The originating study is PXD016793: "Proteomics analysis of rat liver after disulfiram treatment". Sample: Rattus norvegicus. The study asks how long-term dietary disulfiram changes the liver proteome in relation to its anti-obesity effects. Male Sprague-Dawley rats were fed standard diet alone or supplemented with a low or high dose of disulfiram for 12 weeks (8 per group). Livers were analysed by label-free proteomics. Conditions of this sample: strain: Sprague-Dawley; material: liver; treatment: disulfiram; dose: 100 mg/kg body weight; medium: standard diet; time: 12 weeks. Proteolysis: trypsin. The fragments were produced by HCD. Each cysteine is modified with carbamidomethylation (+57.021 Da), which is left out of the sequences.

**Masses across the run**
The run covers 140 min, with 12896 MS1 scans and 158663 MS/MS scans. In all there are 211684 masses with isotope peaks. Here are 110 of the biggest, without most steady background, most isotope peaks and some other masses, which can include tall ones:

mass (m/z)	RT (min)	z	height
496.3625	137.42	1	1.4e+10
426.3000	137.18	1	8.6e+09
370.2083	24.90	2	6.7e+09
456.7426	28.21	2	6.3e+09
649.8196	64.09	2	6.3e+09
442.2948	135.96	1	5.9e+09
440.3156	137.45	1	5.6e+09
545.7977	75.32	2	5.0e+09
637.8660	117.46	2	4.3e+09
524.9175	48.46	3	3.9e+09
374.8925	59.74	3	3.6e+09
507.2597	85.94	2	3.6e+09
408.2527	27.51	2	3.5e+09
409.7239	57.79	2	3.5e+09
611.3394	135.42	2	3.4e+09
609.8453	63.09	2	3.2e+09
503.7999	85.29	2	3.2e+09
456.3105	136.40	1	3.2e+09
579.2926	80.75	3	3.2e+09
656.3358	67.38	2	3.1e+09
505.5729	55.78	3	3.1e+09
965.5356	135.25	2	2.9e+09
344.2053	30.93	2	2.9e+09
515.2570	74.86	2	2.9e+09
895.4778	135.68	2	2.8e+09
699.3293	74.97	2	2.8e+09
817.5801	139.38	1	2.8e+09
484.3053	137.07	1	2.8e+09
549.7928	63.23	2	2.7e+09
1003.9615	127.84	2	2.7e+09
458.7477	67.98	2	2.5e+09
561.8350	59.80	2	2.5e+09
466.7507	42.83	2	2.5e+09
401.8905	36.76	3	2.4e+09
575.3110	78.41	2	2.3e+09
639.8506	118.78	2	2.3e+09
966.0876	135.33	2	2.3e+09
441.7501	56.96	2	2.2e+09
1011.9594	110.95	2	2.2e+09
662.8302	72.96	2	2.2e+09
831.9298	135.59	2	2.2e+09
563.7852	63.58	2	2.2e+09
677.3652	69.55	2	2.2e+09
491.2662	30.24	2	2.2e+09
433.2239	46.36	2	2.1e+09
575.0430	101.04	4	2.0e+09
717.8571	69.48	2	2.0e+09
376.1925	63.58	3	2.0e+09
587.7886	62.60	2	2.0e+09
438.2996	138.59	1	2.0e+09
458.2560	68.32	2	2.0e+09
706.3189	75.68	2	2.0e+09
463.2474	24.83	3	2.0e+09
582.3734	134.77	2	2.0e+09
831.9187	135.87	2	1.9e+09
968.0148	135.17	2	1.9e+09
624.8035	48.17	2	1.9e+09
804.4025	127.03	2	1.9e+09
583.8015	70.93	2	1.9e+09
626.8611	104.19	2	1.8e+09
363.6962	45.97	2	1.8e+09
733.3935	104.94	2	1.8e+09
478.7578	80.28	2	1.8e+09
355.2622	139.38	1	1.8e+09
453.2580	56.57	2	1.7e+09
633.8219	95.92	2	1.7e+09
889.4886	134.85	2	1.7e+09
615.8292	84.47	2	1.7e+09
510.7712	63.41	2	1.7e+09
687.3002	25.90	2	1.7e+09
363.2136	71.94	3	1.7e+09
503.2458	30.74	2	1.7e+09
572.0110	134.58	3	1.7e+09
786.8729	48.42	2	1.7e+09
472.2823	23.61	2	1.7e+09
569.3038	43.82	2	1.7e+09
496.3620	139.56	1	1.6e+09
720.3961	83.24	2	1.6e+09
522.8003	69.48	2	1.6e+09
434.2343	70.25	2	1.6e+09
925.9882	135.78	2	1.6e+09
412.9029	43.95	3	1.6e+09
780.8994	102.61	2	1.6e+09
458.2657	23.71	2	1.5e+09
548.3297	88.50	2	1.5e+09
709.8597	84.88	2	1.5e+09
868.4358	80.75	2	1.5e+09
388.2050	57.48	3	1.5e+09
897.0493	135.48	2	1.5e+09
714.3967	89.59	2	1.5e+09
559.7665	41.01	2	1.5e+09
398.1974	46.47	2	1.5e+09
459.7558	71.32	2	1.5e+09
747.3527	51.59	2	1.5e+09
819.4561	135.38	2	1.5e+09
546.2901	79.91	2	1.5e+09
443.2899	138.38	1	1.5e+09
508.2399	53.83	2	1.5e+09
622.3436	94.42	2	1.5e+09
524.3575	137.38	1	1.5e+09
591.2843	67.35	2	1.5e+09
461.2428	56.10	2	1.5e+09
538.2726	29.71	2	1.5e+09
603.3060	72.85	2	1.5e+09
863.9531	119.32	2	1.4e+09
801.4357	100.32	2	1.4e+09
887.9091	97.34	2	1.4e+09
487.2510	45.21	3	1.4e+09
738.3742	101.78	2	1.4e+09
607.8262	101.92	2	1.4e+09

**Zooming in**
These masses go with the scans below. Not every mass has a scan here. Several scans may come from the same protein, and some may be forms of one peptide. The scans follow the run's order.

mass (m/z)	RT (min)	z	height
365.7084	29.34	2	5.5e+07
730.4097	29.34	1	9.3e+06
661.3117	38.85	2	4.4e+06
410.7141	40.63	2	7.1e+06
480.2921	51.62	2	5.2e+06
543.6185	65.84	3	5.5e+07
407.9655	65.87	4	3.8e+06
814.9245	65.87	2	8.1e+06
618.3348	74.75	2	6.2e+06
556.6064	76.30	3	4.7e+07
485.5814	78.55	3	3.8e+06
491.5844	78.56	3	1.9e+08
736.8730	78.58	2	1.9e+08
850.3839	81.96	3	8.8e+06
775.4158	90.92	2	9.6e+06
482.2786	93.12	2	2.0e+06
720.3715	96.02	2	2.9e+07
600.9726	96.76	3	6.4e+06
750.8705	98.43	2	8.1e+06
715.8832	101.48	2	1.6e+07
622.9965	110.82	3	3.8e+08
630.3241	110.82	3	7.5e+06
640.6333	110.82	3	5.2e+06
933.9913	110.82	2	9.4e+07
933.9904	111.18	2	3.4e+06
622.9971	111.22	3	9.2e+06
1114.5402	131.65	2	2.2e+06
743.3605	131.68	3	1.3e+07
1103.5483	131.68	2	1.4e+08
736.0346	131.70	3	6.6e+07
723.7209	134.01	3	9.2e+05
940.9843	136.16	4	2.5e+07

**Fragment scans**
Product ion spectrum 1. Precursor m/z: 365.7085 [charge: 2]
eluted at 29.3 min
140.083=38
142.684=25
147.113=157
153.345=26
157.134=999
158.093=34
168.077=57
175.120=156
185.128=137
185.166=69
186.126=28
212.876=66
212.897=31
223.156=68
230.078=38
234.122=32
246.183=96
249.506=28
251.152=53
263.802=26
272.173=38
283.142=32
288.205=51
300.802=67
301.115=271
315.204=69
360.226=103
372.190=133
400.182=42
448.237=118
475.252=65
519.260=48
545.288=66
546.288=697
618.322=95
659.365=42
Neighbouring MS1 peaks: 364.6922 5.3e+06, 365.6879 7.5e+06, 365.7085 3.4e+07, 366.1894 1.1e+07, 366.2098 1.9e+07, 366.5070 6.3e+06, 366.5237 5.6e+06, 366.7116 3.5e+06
Proposed sequence: AIADNVK
Assignment confidence: 99%
Identified fragments: a2 at 157.13, y5 at 546.29, internal ADN at 301.12, y1 at 147.11, b2 at 185.13, y3 at 360.23, y2 at 246.18, y4 at 475.25, internal ADNV at 400.18, y6 at 659.37, internal DN at 230.08

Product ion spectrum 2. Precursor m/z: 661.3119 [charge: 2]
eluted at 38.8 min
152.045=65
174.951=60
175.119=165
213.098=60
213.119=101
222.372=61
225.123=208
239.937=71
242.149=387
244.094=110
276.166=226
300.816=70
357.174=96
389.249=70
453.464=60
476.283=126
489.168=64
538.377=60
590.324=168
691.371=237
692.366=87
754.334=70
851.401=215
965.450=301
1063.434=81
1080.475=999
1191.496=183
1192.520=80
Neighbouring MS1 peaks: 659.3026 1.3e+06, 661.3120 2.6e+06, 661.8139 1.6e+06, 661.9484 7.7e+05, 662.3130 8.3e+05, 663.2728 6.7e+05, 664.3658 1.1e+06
Proposed sequence: LQDNCTNSITR
Assignment confidence: 99%
Identified fragments: y9 at 1080.48, b2 at 242.15, y8 at 965.45, y6 at 691.37, y2 at 276.17, y7 at 851.40, b2-NH3 at 225.12, y10-NH3 at 1191.50, y5 at 590.32, y1 at 175.12, y4 at 476.28, internal QD at 244.09, b3 at 357.17, y3 at 389.25

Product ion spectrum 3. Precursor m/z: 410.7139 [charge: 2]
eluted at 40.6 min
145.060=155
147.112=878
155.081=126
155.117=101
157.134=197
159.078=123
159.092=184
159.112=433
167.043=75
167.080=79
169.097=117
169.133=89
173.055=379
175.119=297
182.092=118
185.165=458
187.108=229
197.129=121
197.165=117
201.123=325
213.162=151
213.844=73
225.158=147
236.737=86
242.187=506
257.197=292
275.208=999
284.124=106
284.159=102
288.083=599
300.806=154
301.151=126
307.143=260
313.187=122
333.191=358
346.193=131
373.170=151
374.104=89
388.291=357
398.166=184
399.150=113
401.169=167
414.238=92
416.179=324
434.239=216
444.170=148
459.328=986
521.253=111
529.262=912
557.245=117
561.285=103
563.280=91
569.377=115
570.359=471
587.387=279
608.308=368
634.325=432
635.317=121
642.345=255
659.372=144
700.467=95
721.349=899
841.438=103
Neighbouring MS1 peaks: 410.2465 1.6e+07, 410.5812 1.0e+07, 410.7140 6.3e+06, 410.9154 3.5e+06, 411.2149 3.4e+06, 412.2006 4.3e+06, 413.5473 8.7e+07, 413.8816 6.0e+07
Proposed sequence: VSAETWK
Assignment confidence: 99%
Identified fragments: y6 at 721.35, y1 at 147.11, a2 at 159.11, y2 at 333.19, b2 at 187.11, y3 at 434.24, immonium W at 159.09, b2-H2O at 169.10, y4 at 563.28
Probably co-isolated: LKGDDLQAIKK/3 at m/z 410.25, with b2 at 242.19, y2 at 275.21, y3 at 388.29, y4 at 459.33, b5 at 529.26, y5 at 587.39, b6 at 642.35, y6 at 700.47, b8 at 841.44

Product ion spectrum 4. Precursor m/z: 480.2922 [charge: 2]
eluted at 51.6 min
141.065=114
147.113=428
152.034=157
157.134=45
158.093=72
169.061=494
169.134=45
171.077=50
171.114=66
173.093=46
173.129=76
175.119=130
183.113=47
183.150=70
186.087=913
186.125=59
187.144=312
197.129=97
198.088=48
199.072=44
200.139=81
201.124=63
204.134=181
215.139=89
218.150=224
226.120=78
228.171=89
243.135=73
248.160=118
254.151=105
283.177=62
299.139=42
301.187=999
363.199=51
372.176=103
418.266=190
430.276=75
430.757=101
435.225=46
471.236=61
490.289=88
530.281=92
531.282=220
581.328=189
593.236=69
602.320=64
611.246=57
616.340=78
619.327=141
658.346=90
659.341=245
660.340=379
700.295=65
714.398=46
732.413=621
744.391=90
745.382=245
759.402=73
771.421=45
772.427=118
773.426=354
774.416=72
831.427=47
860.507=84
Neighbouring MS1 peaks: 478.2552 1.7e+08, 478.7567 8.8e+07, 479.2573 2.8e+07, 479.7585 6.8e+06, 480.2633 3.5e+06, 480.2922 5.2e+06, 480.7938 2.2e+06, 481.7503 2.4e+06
Proposed sequence: VKLEELTK
Assignment confidence: 99%
Identified fragments: y6 at 732.41, y1 at 147.11, b5-H2O at 581.33, y5 at 619.33, y2 at 248.16, y7++ at 430.76, b2 at 228.17, y4 at 490.29, y7 at 860.51, y6-H2O at 714.40

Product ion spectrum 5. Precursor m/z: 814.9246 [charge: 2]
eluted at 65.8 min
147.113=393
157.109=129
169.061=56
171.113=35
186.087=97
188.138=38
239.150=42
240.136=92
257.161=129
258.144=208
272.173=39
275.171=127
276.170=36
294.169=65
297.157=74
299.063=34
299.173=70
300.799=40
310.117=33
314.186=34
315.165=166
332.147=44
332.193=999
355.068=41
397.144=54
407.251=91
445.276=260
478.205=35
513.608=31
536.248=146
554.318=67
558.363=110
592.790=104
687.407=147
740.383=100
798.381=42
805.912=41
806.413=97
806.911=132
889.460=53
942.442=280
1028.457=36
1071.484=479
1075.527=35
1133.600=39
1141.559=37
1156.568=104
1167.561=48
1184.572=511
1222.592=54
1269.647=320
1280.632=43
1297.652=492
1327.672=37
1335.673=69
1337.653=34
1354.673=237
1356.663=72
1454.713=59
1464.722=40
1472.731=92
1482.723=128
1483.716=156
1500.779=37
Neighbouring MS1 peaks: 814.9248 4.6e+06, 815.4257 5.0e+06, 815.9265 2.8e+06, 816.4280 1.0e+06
Proposed sequence: RHIFGESDELIGQK
Assignment confidence: 99%
Identified fragments: y3 at 332.19, b10 at 1184.57, b11 at 1297.65, b9 at 1071.48, y1 at 147.11, b8 at 942.44, y4 at 445.28, b12 at 1354.67, y2-NH3 at 258.14, y3-NH3 at 315.17, b13 isotope at 1483.72, y6 at 687.41, b9++ at 536.25, precursor-NH3++ isotope at 806.91, y2-H2O at 257.16, b13 at 1482.72, y2 at 275.17, y5 at 558.36, a10 at 1156.57, b10++ at 592.79, b6 at 740.38, precursor-NH3++ at 806.41, internal GQ at 186.09, y13 at 1472.73, b3 at 407.25, internal IGQ at 299.17, y12 at 1335.67, b4 at 554.32, b2 at 294.17, y13-H2O at 1454.71, y11 at 1222.59, y8 at 889.46, b11-NH3 at 1280.63, precursor-H2O++ at 805.91, b13-H2O at 1464.72, y10 at 1075.53, internal IG at 171.11, b12-NH3 at 1337.65

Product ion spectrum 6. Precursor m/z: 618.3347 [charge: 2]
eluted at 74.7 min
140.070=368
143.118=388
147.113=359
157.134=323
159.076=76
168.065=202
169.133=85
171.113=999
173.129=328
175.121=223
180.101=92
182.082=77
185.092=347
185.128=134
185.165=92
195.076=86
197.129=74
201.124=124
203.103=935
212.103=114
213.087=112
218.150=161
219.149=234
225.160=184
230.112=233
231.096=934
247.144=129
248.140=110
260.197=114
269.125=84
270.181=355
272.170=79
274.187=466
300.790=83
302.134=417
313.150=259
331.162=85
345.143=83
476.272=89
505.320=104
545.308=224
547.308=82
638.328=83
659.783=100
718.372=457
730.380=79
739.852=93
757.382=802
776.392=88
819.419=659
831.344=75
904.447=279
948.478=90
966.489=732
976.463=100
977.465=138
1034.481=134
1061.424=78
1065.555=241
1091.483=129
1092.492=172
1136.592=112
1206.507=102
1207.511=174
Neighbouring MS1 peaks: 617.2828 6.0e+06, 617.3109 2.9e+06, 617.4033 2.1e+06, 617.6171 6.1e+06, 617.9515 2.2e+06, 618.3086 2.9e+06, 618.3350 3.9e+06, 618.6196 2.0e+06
Proposed sequence: VAVFTGNASEIK
Assignment confidence: 99%
Identified fragments: b2 at 171.11, y9 at 966.49, y8 at 819.42, y7 at 718.37, a2 at 143.12, y1 at 147.11, b3 at 270.18, y10 at 1065.56, y2 at 260.20, y11 at 1136.59, y9-H2O at 948.48, y4 at 476.27, y5 at 547.31

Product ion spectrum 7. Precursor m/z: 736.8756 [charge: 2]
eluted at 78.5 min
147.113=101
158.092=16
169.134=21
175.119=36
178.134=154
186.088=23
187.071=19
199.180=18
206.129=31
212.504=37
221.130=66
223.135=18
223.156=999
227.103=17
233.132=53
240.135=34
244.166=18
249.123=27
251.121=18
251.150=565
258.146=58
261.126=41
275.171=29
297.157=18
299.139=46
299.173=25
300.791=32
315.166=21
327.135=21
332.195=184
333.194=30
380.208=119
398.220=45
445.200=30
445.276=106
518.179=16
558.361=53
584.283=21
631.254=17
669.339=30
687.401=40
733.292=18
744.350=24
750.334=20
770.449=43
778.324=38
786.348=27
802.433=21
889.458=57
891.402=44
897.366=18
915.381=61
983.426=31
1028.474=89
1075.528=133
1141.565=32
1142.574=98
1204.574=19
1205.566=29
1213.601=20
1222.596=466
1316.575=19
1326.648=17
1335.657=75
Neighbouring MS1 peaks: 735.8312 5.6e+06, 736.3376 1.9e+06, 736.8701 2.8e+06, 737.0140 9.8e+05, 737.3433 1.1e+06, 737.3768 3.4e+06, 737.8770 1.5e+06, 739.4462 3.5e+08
Compared with scan 5, this peptide measures about 156.10 Da lighter. Shared peaks include that scan's y3, y4, y5, y6, y8, y10, y11 and y12. Shifted by that mass: that scan's b3 to 251.15 (b2 here), b4 to 398.22 (b3 here), b6 to 584.28 (b5 here), b8 to 786.35 (b7 here), b9 to 915.38 (b8 here).
Proposed sequence: HIFGESDELIGQK
Assignment confidence: 99%
Identified fragments: a2 at 223.16, b2 at 251.15, y11 at 1222.60, y3 at 332.20, y10 at 1075.53, b3-H2O at 380.21, y4 at 445.28, y1 at 147.11, b9 at 1028.47, y12 at 1335.66, b8 at 915.38, y2-NH3 at 258.15, y8 at 889.46, y5 at 558.36, b3 at 398.22, y6 at 687.40, b10 at 1141.57, y2 at 275.17, y11-NH3 at 1205.57, b7 at 786.35, internal IGQ at 299.17, internal GQ at 186.09, y7 at 802.43, b5 at 584.28, y3-NH3 at 315.17, y11-H2O at 1204.57, internal GE at 187.07, b8-H2O at 897.37, b12 at 1326.65, internal GQ-CO at 158.09

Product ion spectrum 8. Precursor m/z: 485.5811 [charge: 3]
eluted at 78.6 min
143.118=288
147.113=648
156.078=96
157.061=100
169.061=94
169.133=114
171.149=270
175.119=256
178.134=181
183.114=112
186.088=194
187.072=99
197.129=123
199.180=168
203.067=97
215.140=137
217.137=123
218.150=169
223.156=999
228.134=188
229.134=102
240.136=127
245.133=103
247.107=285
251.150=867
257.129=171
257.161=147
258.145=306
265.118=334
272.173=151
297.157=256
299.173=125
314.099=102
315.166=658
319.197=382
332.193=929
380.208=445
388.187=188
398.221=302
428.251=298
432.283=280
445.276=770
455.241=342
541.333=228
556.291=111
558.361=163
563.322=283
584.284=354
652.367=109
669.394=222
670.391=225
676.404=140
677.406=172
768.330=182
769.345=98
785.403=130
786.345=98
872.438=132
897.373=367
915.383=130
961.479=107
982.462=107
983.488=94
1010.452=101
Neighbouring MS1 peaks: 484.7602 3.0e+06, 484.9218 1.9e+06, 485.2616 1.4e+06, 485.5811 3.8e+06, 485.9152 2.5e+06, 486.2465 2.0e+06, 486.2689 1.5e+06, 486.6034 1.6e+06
Against scan 7, this peptide measures about 18.02 Da lighter. Recurring here: that scan's b2, b3, b5, b7, y1, y3, y4 and y5. Moved by the same mass: that scan's b8 to 897.37, b9 to 1010.45, y6 to 669.39.
Proposed sequence: HIFGESDE[-18.0106]LIGQK
Assignment confidence: 80%
Identified fragments: a2 at 223.16, y3 at 332.19, b2 at 251.15, y4 at 445.28, y3-NH3 at 315.17, y1 at 147.11, b3-H2O at 380.21, b8 at 897.37, b5 at 584.28, b4 at 455.24, y2-NH3 at 258.15, b3 at 398.22, y4-NH3 at 428.25, y5-NH3 at 541.33, y6 at 669.39, internal GQ at 186.09, b7-H2O at 768.33, y5 at 558.36, y2-H2O at 257.16, internal IGQ at 299.17, a5 at 556.29, y6-NH3 at 652.37, a9 at 982.46, internal SDE[-18.0106] at 314.10, b9 at 1010.45, internal GE at 187.07, b7 at 786.35, internal SD at 203.07, internal GE-H2O at 169.06

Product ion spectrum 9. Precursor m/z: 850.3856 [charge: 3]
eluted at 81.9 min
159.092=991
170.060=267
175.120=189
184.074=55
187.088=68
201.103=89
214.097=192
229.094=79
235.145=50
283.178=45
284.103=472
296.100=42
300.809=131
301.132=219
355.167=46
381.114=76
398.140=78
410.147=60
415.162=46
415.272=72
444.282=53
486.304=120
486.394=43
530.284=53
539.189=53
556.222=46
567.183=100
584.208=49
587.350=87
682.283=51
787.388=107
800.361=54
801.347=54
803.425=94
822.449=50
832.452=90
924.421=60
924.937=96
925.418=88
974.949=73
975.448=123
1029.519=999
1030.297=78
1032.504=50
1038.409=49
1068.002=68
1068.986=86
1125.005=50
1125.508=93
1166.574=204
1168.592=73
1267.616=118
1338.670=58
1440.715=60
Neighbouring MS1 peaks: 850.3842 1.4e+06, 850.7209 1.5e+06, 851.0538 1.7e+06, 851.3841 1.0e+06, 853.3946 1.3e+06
Proposed sequence: WNNGETFTCTATHPESETPLTR
Assignment confidence: 99%
Identified fragments: y9 at 1029.52, immonium W at 159.09, b2-NH3 at 284.10, b2 at 301.13, y10 at 1166.57, y1 at 175.12, y17++ isotope at 975.45, y4 at 486.30, y11 at 1267.62, y7 at 803.43, y20++ isotope at 1125.51, y5 at 587.35, internal NN at 229.09, b3-NH3 at 398.14, y17++ at 974.95, y19++ at 1068.00, y16++ at 924.42, y12 at 1338.67, y14++ at 800.36, y4-NH3++ at 235.15, y20++ at 1125.01, b5-NH3 at 584.21

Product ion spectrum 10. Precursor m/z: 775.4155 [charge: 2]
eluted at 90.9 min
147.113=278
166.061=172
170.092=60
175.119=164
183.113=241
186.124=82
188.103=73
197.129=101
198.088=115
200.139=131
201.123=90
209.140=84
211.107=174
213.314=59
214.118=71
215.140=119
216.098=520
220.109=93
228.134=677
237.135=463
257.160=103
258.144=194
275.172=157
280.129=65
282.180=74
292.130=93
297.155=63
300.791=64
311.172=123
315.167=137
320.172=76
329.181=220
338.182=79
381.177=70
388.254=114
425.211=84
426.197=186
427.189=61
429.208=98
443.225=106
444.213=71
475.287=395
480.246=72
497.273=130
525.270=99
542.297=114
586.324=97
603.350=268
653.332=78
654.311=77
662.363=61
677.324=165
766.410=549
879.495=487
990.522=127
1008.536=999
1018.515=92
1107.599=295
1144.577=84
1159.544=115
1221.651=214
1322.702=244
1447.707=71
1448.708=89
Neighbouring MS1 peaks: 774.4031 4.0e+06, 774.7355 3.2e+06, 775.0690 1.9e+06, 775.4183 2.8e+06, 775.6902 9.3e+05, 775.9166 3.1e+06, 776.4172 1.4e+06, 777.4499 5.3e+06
Proposed sequence: LNTNVELYQSLQK
Assignment confidence: 99%
Identified fragments: y8 at 1008.54, b2 at 228.13, y6 at 766.41, internal NT at 216.10, y7 at 879.50, y4 at 475.29, y9 at 1107.60, y1 at 147.11, y5 at 603.35, y11 at 1322.70, internal SL-H2O at 183.11, b3 at 329.18, y10 at 1221.65, y2-NH3 at 258.14, b4-NH3 at 426.20, b2-NH3 at 211.11, y2 at 275.17, internal TNV at 315.17, a2 at 200.14, y8-H2O at 990.52, b3-H2O at 311.17, internal NT-H2O at 198.09, y3 at 388.25, b5 at 542.30, b4 at 443.23, y2-H2O at 257.16, b5-NH3 at 525.27, internal NTNV at 429.21, y5-NH3 at 586.32, internal YQ at 292.13, internal SL at 201.12, b4-H2O at 425.21, b10-H2O at 1144.58, internal NV-CO at 186.12, b6-H2O at 653.33, b6-NH3 at 654.31, internal NT-CO at 188.10, internal NV at 214.12, internal TNVE at 444.21, internal TNV-H2O at 297.16

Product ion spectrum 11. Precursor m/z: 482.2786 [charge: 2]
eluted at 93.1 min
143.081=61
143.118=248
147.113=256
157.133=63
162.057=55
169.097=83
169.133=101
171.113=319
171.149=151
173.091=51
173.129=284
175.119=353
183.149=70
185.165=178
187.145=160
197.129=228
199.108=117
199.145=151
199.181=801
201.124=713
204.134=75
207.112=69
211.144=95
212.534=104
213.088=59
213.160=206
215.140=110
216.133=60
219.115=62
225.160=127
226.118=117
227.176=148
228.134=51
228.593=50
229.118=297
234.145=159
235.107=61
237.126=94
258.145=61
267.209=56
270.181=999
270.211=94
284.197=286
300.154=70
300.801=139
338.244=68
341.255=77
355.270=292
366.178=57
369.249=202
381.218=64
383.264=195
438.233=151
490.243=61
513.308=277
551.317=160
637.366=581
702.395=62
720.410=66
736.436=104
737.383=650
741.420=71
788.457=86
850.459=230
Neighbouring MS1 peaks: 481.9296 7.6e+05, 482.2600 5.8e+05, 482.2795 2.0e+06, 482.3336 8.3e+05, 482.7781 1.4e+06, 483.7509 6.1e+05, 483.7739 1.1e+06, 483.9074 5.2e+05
Proposed sequence: LLGELGFSK
Assignment confidence: 99%
Identified fragments: a2 at 199.18, y7 at 737.38, b3 at 284.20, y1 at 147.11, y8 at 850.46, y5 at 551.32, y2 at 234.15, y4 at 438.23, b2 at 227.18, internal LGE at 300.15, y3 at 381.22, y2-H2O at 216.13

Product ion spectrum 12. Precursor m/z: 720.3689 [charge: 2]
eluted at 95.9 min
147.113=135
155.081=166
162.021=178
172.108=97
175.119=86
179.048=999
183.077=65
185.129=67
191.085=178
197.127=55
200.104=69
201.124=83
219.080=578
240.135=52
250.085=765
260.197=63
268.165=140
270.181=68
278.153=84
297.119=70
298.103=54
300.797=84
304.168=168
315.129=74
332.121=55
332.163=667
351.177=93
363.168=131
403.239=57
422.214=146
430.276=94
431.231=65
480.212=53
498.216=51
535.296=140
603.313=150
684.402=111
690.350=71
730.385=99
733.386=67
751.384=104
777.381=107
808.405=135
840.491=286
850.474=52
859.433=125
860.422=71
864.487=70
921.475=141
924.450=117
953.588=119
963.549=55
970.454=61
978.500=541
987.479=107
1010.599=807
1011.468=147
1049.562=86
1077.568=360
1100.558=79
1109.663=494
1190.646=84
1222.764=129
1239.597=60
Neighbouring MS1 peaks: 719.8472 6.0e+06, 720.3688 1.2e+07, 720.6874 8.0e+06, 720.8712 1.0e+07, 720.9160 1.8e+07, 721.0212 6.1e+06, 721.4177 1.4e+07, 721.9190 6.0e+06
Proposed sequence: VNHALSEGLGVIAC
Assignment confidence: 99%
Identified fragments: y1 at 179.05, y2 at 250.09, b10 at 978.50, b11 at 1077.57, b4 at 422.21, b9 at 921.48, b5 at 535.30, b8 at 808.41, y3 at 363.17, b7 at 751.38, b3 at 351.18, b12 at 1190.65, internal LGV at 270.18

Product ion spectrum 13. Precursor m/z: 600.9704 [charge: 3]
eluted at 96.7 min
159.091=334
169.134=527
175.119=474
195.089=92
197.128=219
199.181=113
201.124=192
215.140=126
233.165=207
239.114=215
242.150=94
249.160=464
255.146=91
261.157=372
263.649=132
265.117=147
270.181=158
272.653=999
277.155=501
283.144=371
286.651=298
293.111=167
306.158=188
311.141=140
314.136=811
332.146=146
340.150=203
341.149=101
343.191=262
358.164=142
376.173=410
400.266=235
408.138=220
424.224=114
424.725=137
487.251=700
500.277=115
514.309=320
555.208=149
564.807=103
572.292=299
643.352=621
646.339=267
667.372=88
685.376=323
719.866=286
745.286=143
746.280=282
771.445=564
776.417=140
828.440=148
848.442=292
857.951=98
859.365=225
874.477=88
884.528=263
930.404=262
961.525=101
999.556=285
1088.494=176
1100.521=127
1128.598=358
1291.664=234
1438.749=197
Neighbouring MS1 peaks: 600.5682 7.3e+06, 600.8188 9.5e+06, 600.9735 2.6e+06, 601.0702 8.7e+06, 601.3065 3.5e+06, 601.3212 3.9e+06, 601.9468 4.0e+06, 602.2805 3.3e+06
Proposed sequence: unknown

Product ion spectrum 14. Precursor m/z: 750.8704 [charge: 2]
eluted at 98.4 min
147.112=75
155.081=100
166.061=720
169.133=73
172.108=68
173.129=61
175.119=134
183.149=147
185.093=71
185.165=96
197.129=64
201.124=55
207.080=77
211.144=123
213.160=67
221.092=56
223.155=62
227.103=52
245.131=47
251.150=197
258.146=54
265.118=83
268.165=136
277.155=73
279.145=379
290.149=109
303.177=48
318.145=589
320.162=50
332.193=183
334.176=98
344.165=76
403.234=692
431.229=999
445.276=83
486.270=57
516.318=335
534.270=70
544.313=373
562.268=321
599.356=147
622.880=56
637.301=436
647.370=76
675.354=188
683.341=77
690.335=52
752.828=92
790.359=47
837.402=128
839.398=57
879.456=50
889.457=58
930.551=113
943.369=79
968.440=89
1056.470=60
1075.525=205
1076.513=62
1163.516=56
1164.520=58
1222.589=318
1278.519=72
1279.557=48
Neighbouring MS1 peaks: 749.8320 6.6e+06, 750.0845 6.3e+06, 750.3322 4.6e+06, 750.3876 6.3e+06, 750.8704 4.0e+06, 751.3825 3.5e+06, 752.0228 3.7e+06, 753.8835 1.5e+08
Against scan 7, the neutral mass is about 27.99 Da heavier. Shared peaks include scan 7's y1, y3, y4, y8, y10 and y11. Moved by the same mass: scan 7's b2 to 279.15, b8 to 943.37, b9 to 1056.47.
Proposed sequence: [+27.9949]-HIFGESDELIGQK
Assignment confidence: 85%
Identified fragments: b1 at 166.06, b2 at 279.15, y11 at 1222.59, y10 at 1075.53, a2 at 251.15, y3 at 332.19, y4 at 445.28, b8 at 943.37, y1 at 147.11, b9 at 1056.47, y8 at 889.46, y2-NH3 at 258.15

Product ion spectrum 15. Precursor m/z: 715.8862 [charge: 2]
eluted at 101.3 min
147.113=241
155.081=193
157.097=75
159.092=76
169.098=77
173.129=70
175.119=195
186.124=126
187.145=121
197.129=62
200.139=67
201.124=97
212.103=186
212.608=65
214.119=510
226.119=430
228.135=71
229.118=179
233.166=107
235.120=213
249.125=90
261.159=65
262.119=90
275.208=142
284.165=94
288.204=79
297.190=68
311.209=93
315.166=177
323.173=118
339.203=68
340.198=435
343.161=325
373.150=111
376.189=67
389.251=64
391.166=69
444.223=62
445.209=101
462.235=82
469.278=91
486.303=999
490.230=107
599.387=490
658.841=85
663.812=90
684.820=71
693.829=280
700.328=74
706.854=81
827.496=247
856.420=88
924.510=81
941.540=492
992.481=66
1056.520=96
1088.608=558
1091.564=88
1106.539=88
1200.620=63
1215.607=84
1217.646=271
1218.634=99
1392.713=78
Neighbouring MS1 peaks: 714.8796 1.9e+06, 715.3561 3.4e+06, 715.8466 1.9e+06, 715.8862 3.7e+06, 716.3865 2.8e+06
Proposed sequence: unidentified

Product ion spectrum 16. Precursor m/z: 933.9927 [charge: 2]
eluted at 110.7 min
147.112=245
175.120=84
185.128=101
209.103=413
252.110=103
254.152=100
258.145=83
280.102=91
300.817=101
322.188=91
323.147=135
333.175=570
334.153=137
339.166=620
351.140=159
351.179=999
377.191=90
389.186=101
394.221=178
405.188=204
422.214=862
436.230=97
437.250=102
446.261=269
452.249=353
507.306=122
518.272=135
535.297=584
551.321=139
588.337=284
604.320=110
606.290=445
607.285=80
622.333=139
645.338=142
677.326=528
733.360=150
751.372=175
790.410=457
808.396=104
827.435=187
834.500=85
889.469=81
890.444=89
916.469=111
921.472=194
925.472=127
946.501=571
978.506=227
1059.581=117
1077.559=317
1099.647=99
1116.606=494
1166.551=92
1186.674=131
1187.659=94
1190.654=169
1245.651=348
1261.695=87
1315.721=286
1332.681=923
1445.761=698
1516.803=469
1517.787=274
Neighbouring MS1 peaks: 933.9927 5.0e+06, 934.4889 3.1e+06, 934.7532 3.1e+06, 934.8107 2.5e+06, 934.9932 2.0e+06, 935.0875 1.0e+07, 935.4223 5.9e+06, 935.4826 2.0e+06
Against scan 12, the neutral mass is about 427.25 Da heavier. Shared peaks include scan 12's b4, b5, b7, b8, b9, b10, b11 and b12. Shifted by that mass: scan 12's y1 to 606.29 (y5 here), y2 to 677.33 (y6 here), y3 to 790.41 (y7 here).
Proposed sequence: VNHALSEGLGVIACIGEK
Assignment confidence: 99%
Identified fragments: b3 at 351.18, y13 at 1332.68, b4 at 422.21, y14 at 1445.76, b5 at 535.30, y9 at 946.50, y3 at 333.18, y6 at 677.33, y11 at 1116.61, y15 at 1516.80, y7 at 790.41, y5 at 606.29, internal HA at 209.10, y12 at 1245.65, b11 at 1077.56, b15-NH3 at 1517.79, y4 at 446.26, y1 at 147.11, b10 at 978.51, b4-NH3 at 405.19, b9 at 921.47, y16++ at 827.44, a4 at 394.22, b7 at 751.37, b12 at 1190.65, b7-H2O at 733.36, b6 at 622.33, b3-NH3 at 334.15, internal NHA at 323.15, b5-NH3 at 518.27, precursor-NH3++ at 925.47, a5 at 507.31, y10 at 1059.58, b6-H2O at 604.32, b8 at 808.40, internal NH at 252.11, internal AL at 185.13, internal NHAL at 436.23, internal HAL at 322.19, b13 at 1261.70, y2-H2O at 258.15, y8 at 889.47

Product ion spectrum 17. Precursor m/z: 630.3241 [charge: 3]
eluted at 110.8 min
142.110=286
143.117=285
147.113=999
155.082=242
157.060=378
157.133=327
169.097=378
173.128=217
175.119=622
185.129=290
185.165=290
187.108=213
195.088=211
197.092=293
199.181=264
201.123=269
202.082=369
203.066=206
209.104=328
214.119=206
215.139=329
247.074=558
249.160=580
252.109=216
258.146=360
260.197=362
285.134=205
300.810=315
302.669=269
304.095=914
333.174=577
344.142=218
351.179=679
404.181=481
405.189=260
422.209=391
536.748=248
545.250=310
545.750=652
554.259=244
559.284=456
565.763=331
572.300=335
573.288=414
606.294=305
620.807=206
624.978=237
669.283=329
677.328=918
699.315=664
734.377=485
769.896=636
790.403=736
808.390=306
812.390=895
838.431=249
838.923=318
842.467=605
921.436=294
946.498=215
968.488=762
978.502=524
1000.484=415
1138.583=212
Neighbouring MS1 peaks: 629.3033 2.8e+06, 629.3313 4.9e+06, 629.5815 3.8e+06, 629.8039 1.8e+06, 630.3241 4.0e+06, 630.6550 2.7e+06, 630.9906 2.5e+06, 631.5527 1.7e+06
Proposed sequence: unidentified

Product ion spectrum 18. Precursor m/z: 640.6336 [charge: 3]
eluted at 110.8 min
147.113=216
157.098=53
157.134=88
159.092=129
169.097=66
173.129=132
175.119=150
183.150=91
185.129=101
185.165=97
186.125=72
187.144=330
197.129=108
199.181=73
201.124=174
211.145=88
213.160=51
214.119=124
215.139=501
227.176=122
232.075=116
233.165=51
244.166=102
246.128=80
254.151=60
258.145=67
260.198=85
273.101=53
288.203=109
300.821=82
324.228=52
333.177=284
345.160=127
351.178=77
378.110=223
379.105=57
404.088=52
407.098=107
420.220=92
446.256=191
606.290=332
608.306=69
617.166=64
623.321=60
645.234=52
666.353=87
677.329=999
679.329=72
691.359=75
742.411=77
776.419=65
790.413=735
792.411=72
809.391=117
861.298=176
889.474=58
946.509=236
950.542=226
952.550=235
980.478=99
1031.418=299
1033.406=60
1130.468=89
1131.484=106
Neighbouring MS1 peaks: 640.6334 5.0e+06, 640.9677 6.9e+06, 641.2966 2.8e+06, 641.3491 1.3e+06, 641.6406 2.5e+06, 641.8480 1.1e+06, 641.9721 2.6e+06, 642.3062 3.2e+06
Compared with scan 16, the neutral mass is about 52.91 Da heavier. Shared peaks include scan 16's y1, y3, y4, y5, y6, y7, y8 and y9. Shifted by that mass: that scan's b8 to 861.30, b10 to 1031.42, b11 to 1130.47.
Proposed sequence: VNHALSEGLGVIACIGEK with an iron(III) ion in place of three protons (+52.911 Da); the site is not settled
Assignment confidence: 90%
Identified fragments: y6 at 677.33, y7 at 790.41, y5 at 606.29, b10 at 1031.42, y3 at 333.18, y9 at 946.51, y1 at 147.11, y4 at 446.26, b8 at 861.30, internal LS at 201.12, internal LS-CO at 173.13, internal IAC at 345.16, b2 at 214.12, internal AC at 232.08, internal AL at 185.13, internal VI-CO at 185.17, b11 at 1130.47, internal AL-CO at 157.13, b3 at 351.18, a2 at 186.13, y2-H2O at 258.15, y8 at 889.47, internal GV at 157.10, internal VI at 213.16

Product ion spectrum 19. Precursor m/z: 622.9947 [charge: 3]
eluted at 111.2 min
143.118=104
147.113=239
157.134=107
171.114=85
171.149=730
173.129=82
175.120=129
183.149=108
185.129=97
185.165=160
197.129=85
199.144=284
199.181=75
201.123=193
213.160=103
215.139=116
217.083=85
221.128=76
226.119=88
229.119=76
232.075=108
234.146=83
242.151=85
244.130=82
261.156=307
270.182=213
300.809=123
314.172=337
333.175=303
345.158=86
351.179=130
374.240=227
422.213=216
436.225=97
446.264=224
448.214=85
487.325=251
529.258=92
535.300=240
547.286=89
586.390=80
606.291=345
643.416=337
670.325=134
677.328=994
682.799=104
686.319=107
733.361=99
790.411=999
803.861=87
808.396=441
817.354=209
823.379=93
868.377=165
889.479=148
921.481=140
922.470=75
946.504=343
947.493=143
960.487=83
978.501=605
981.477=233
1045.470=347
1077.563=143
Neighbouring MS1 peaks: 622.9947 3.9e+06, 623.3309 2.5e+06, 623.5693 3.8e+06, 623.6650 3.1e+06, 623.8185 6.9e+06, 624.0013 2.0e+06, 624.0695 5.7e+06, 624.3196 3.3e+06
Same neutral mass as scan 16, in a different charge state and at about the same time. The peaks in common include scan 16's y1, y3, y4, y5, y6, y7, y8 and y9.
Proposed sequence: VNHALSEGLGVIACIGEK
Assignment confidence: 99%
Identified fragments: y7 at 790.41, y6 at 677.33, b10 at 978.50, b8 at 808.40, y5 at 606.29, y9 at 946.50, y3 at 333.18, b5 at 535.30, y1 at 147.11, y4 at 446.26, b4 at 422.21, internal LGV at 270.18, internal LS at 201.12, internal VI-CO at 185.17, y8 at 889.48, b11 at 1077.56, b9 at 921.48, b3 at 351.18, internal AC at 232.08, internal AL-CO at 157.13, internal GL-CO at 143.12, internal VI at 213.16, b7-H2O at 733.36, internal AL at 185.13, internal IAC at 345.16, internal SE at 217.08, internal GL at 171.11, b10-H2O at 960.49, internal LS-CO at 173.13

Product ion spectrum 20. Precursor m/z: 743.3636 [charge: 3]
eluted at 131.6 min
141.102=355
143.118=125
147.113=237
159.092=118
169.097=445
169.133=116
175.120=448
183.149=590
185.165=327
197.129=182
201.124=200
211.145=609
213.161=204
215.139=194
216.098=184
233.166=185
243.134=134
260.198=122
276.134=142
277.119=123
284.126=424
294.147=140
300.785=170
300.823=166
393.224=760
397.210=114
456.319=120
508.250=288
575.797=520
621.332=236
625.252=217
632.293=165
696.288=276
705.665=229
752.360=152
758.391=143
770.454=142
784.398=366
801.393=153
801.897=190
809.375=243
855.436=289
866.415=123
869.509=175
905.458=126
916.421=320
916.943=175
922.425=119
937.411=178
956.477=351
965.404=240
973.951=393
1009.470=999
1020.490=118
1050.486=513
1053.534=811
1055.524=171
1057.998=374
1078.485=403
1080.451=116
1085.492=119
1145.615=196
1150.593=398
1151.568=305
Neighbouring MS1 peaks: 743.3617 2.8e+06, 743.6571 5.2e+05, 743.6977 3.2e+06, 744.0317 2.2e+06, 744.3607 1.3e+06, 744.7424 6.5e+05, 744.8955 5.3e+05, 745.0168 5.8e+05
Proposed sequence: LPADTEVVCAPPTAYIDFAR, carrying a sodium ion in place of a proton (+21.982 Da) at an undetermined site
Assignment confidence: 90%
Identified fragments: y18++ at 1009.47, y9 at 1053.53, y3 at 393.22, b2 at 211.15, a2 at 183.15, y10++ at 575.80, a10 at 1050.49, y1 at 175.12, internal PA at 169.10, internal PAD at 284.13, b10 at 1078.49, y10 at 1150.59, y17++ at 973.95, y19++ at 1058.00, y6 at 784.40, internal PA-CO at 141.10, y8 at 956.48, y7 at 855.44, y4 at 508.25, y5 at 621.33, y19+++ at 705.67, b4 at 397.21

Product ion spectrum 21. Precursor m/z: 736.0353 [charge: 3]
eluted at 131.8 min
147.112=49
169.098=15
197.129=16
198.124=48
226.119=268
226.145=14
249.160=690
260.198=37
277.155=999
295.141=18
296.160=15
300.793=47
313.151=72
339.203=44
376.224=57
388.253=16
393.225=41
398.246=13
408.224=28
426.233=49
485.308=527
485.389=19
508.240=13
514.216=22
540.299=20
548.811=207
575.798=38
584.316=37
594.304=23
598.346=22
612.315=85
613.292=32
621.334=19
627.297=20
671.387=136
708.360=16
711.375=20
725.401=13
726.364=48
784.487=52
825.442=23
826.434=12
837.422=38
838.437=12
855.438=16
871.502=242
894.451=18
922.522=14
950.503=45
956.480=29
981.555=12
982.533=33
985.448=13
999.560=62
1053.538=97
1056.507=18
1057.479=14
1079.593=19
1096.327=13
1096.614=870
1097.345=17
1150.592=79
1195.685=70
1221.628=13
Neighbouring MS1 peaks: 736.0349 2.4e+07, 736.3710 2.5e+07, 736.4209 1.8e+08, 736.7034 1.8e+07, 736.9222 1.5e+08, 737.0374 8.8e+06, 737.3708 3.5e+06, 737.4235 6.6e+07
Against scan 20, the neutral mass is about 21.98 Da lighter. The peaks in common include scan 20's y3, y5, y7, y8, y9, y10 and y10++. Moved by the same mass: that scan's b10 to 1056.51.
Proposed sequence: LPADTEVVCAPPTAYIDFAR
Assignment confidence: 90%
Identified fragments: y9 at 1053.54, y10 at 1150.59, b7 at 726.36, y3 at 393.23, y7-H2O at 837.42, y10++ at 575.80, y8 at 956.48, b8 at 825.44, b6 at 627.30, y5 at 621.33, b10 at 1056.51, y7 at 855.44, b7-H2O at 708.36, y11 at 1221.63
Probably co-isolated: LYVPQSLWPQIK/2 at m/z 736.42, with y1 at 147.11, y2 at 260.20, b2 at 277.16, b3 at 376.22, y3 at 388.25, y4 at 485.31, y5 at 671.39, y7 at 871.50, y8 at 999.56, y9 at 1096.61, y10 at 1195.69

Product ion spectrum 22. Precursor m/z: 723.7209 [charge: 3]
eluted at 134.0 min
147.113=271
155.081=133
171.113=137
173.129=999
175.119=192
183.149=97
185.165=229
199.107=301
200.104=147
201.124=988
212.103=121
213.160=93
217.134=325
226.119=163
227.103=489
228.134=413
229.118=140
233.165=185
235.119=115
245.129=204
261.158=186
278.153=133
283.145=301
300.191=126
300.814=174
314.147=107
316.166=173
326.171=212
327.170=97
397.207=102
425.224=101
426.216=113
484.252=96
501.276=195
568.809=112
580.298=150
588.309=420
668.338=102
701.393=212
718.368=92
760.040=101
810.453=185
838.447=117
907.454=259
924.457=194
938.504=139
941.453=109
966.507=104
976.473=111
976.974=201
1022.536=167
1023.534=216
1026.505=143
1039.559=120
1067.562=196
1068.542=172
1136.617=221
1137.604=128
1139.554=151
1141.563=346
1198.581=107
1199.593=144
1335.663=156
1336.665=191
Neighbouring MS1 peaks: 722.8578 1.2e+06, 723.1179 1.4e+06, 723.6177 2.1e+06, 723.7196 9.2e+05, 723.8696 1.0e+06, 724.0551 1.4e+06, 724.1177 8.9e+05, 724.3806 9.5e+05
Proposed sequence: VEPFASVIALPHPFSSEVNK selected as M+1
Assignment confidence: 55%
Identified fragments: a2 at 201.12, y10 at 1141.56, y1 at 147.11, y8 at 907.45, b3 at 326.17, y2 at 261.16, y9-H2O at 1026.51, b2 at 229.12

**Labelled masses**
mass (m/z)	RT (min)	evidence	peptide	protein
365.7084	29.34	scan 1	AIADNVK	Tpi1
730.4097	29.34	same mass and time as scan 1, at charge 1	AIADNVK	Tpi1
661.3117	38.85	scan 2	LQDNCTNSITR	Tmem120a
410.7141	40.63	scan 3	VSAETWK	BWK3 (Q5VLR6)
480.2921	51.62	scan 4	VKLEELTK	Tmem120a
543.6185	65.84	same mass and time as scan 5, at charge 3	RHIFGESDELIGQK	Tpi1
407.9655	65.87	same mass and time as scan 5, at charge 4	RHIFGESDELIGQK	Tpi1
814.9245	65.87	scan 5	RHIFGESDELIGQK	Tpi1
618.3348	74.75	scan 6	VAVFTGNASEIK	Mrpl1
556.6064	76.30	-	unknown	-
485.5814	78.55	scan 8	HIFGESDE[-18.0106]LIGQK (uncertain)	Tpi1, if the peptide is right
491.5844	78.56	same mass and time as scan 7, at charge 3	HIFGESDELIGQK	Tpi1
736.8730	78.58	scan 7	HIFGESDELIGQK	Tpi1
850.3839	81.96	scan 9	WNNGETFTCTATHPESETPLTR	BWK3 (Q5VLR6)
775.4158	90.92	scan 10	LNTNVELYQSLQK	Mipep
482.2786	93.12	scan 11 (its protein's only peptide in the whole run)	LLGELGFSK	Rrm2b (rests on one peptide)
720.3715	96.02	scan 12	VNHALSEGLGVIAC	Tpi1
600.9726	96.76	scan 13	unknown	-
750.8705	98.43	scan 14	[+27.9949]-HIFGESDELIGQK	Tpi1
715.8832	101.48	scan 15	unknown	-
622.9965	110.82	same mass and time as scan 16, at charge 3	VNHALSEGLGVIACIGEK	Tpi1
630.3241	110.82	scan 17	unknown	-
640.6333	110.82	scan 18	VNHALSEGLGVIACIGEK with an iron(III) ion in place of three protons (+52.911 Da) (unlocalised)	Tpi1
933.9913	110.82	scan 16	VNHALSEGLGVIACIGEK	Tpi1
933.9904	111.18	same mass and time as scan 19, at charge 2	VNHALSEGLGVIACIGEK	Tpi1
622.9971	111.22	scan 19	VNHALSEGLGVIACIGEK	Tpi1
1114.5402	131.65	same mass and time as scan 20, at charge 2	LPADTEVVCAPPTAYIDFAR + a sodium ion in place of a proton (+21.982 Da) (site open)	Tpi1
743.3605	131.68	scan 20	LPADTEVVCAPPTAYIDFAR and a sodium ion in place of a proton (+21.982 Da), position not fixed by the fragments	Tpi1
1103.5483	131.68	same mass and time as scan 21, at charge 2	LPADTEVVCAPPTAYIDFAR	Tpi1
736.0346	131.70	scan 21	LPADTEVVCAPPTAYIDFAR	Tpi1
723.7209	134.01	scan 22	VEPFASVIALPHPFSSEVNK selected as M+1 (uncertain)	Mrpl1, if the peptide is right
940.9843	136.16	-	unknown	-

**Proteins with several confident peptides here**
- Scans 1, 5, 7, 12, 14, 16, 18, 19, 20 and 21: 6 peptides of Triosephosphate isomerase (Tpi1, P48500). These scans cover residues 34-53, 100-131 and 150-156 of its 249 residues. Scan 8 may belong here too.
- Scans 2 and 4: 2 peptides of Transmembrane protein 120A (Tmem120a, Q5HZE2). These scans cover residues 35-53 of its 343 residues.
- Scans 3 and 9: 2 peptides of BWK3 (Q5VLR6). These scans cover residues 324-345 and 429-435 of its 482 residues.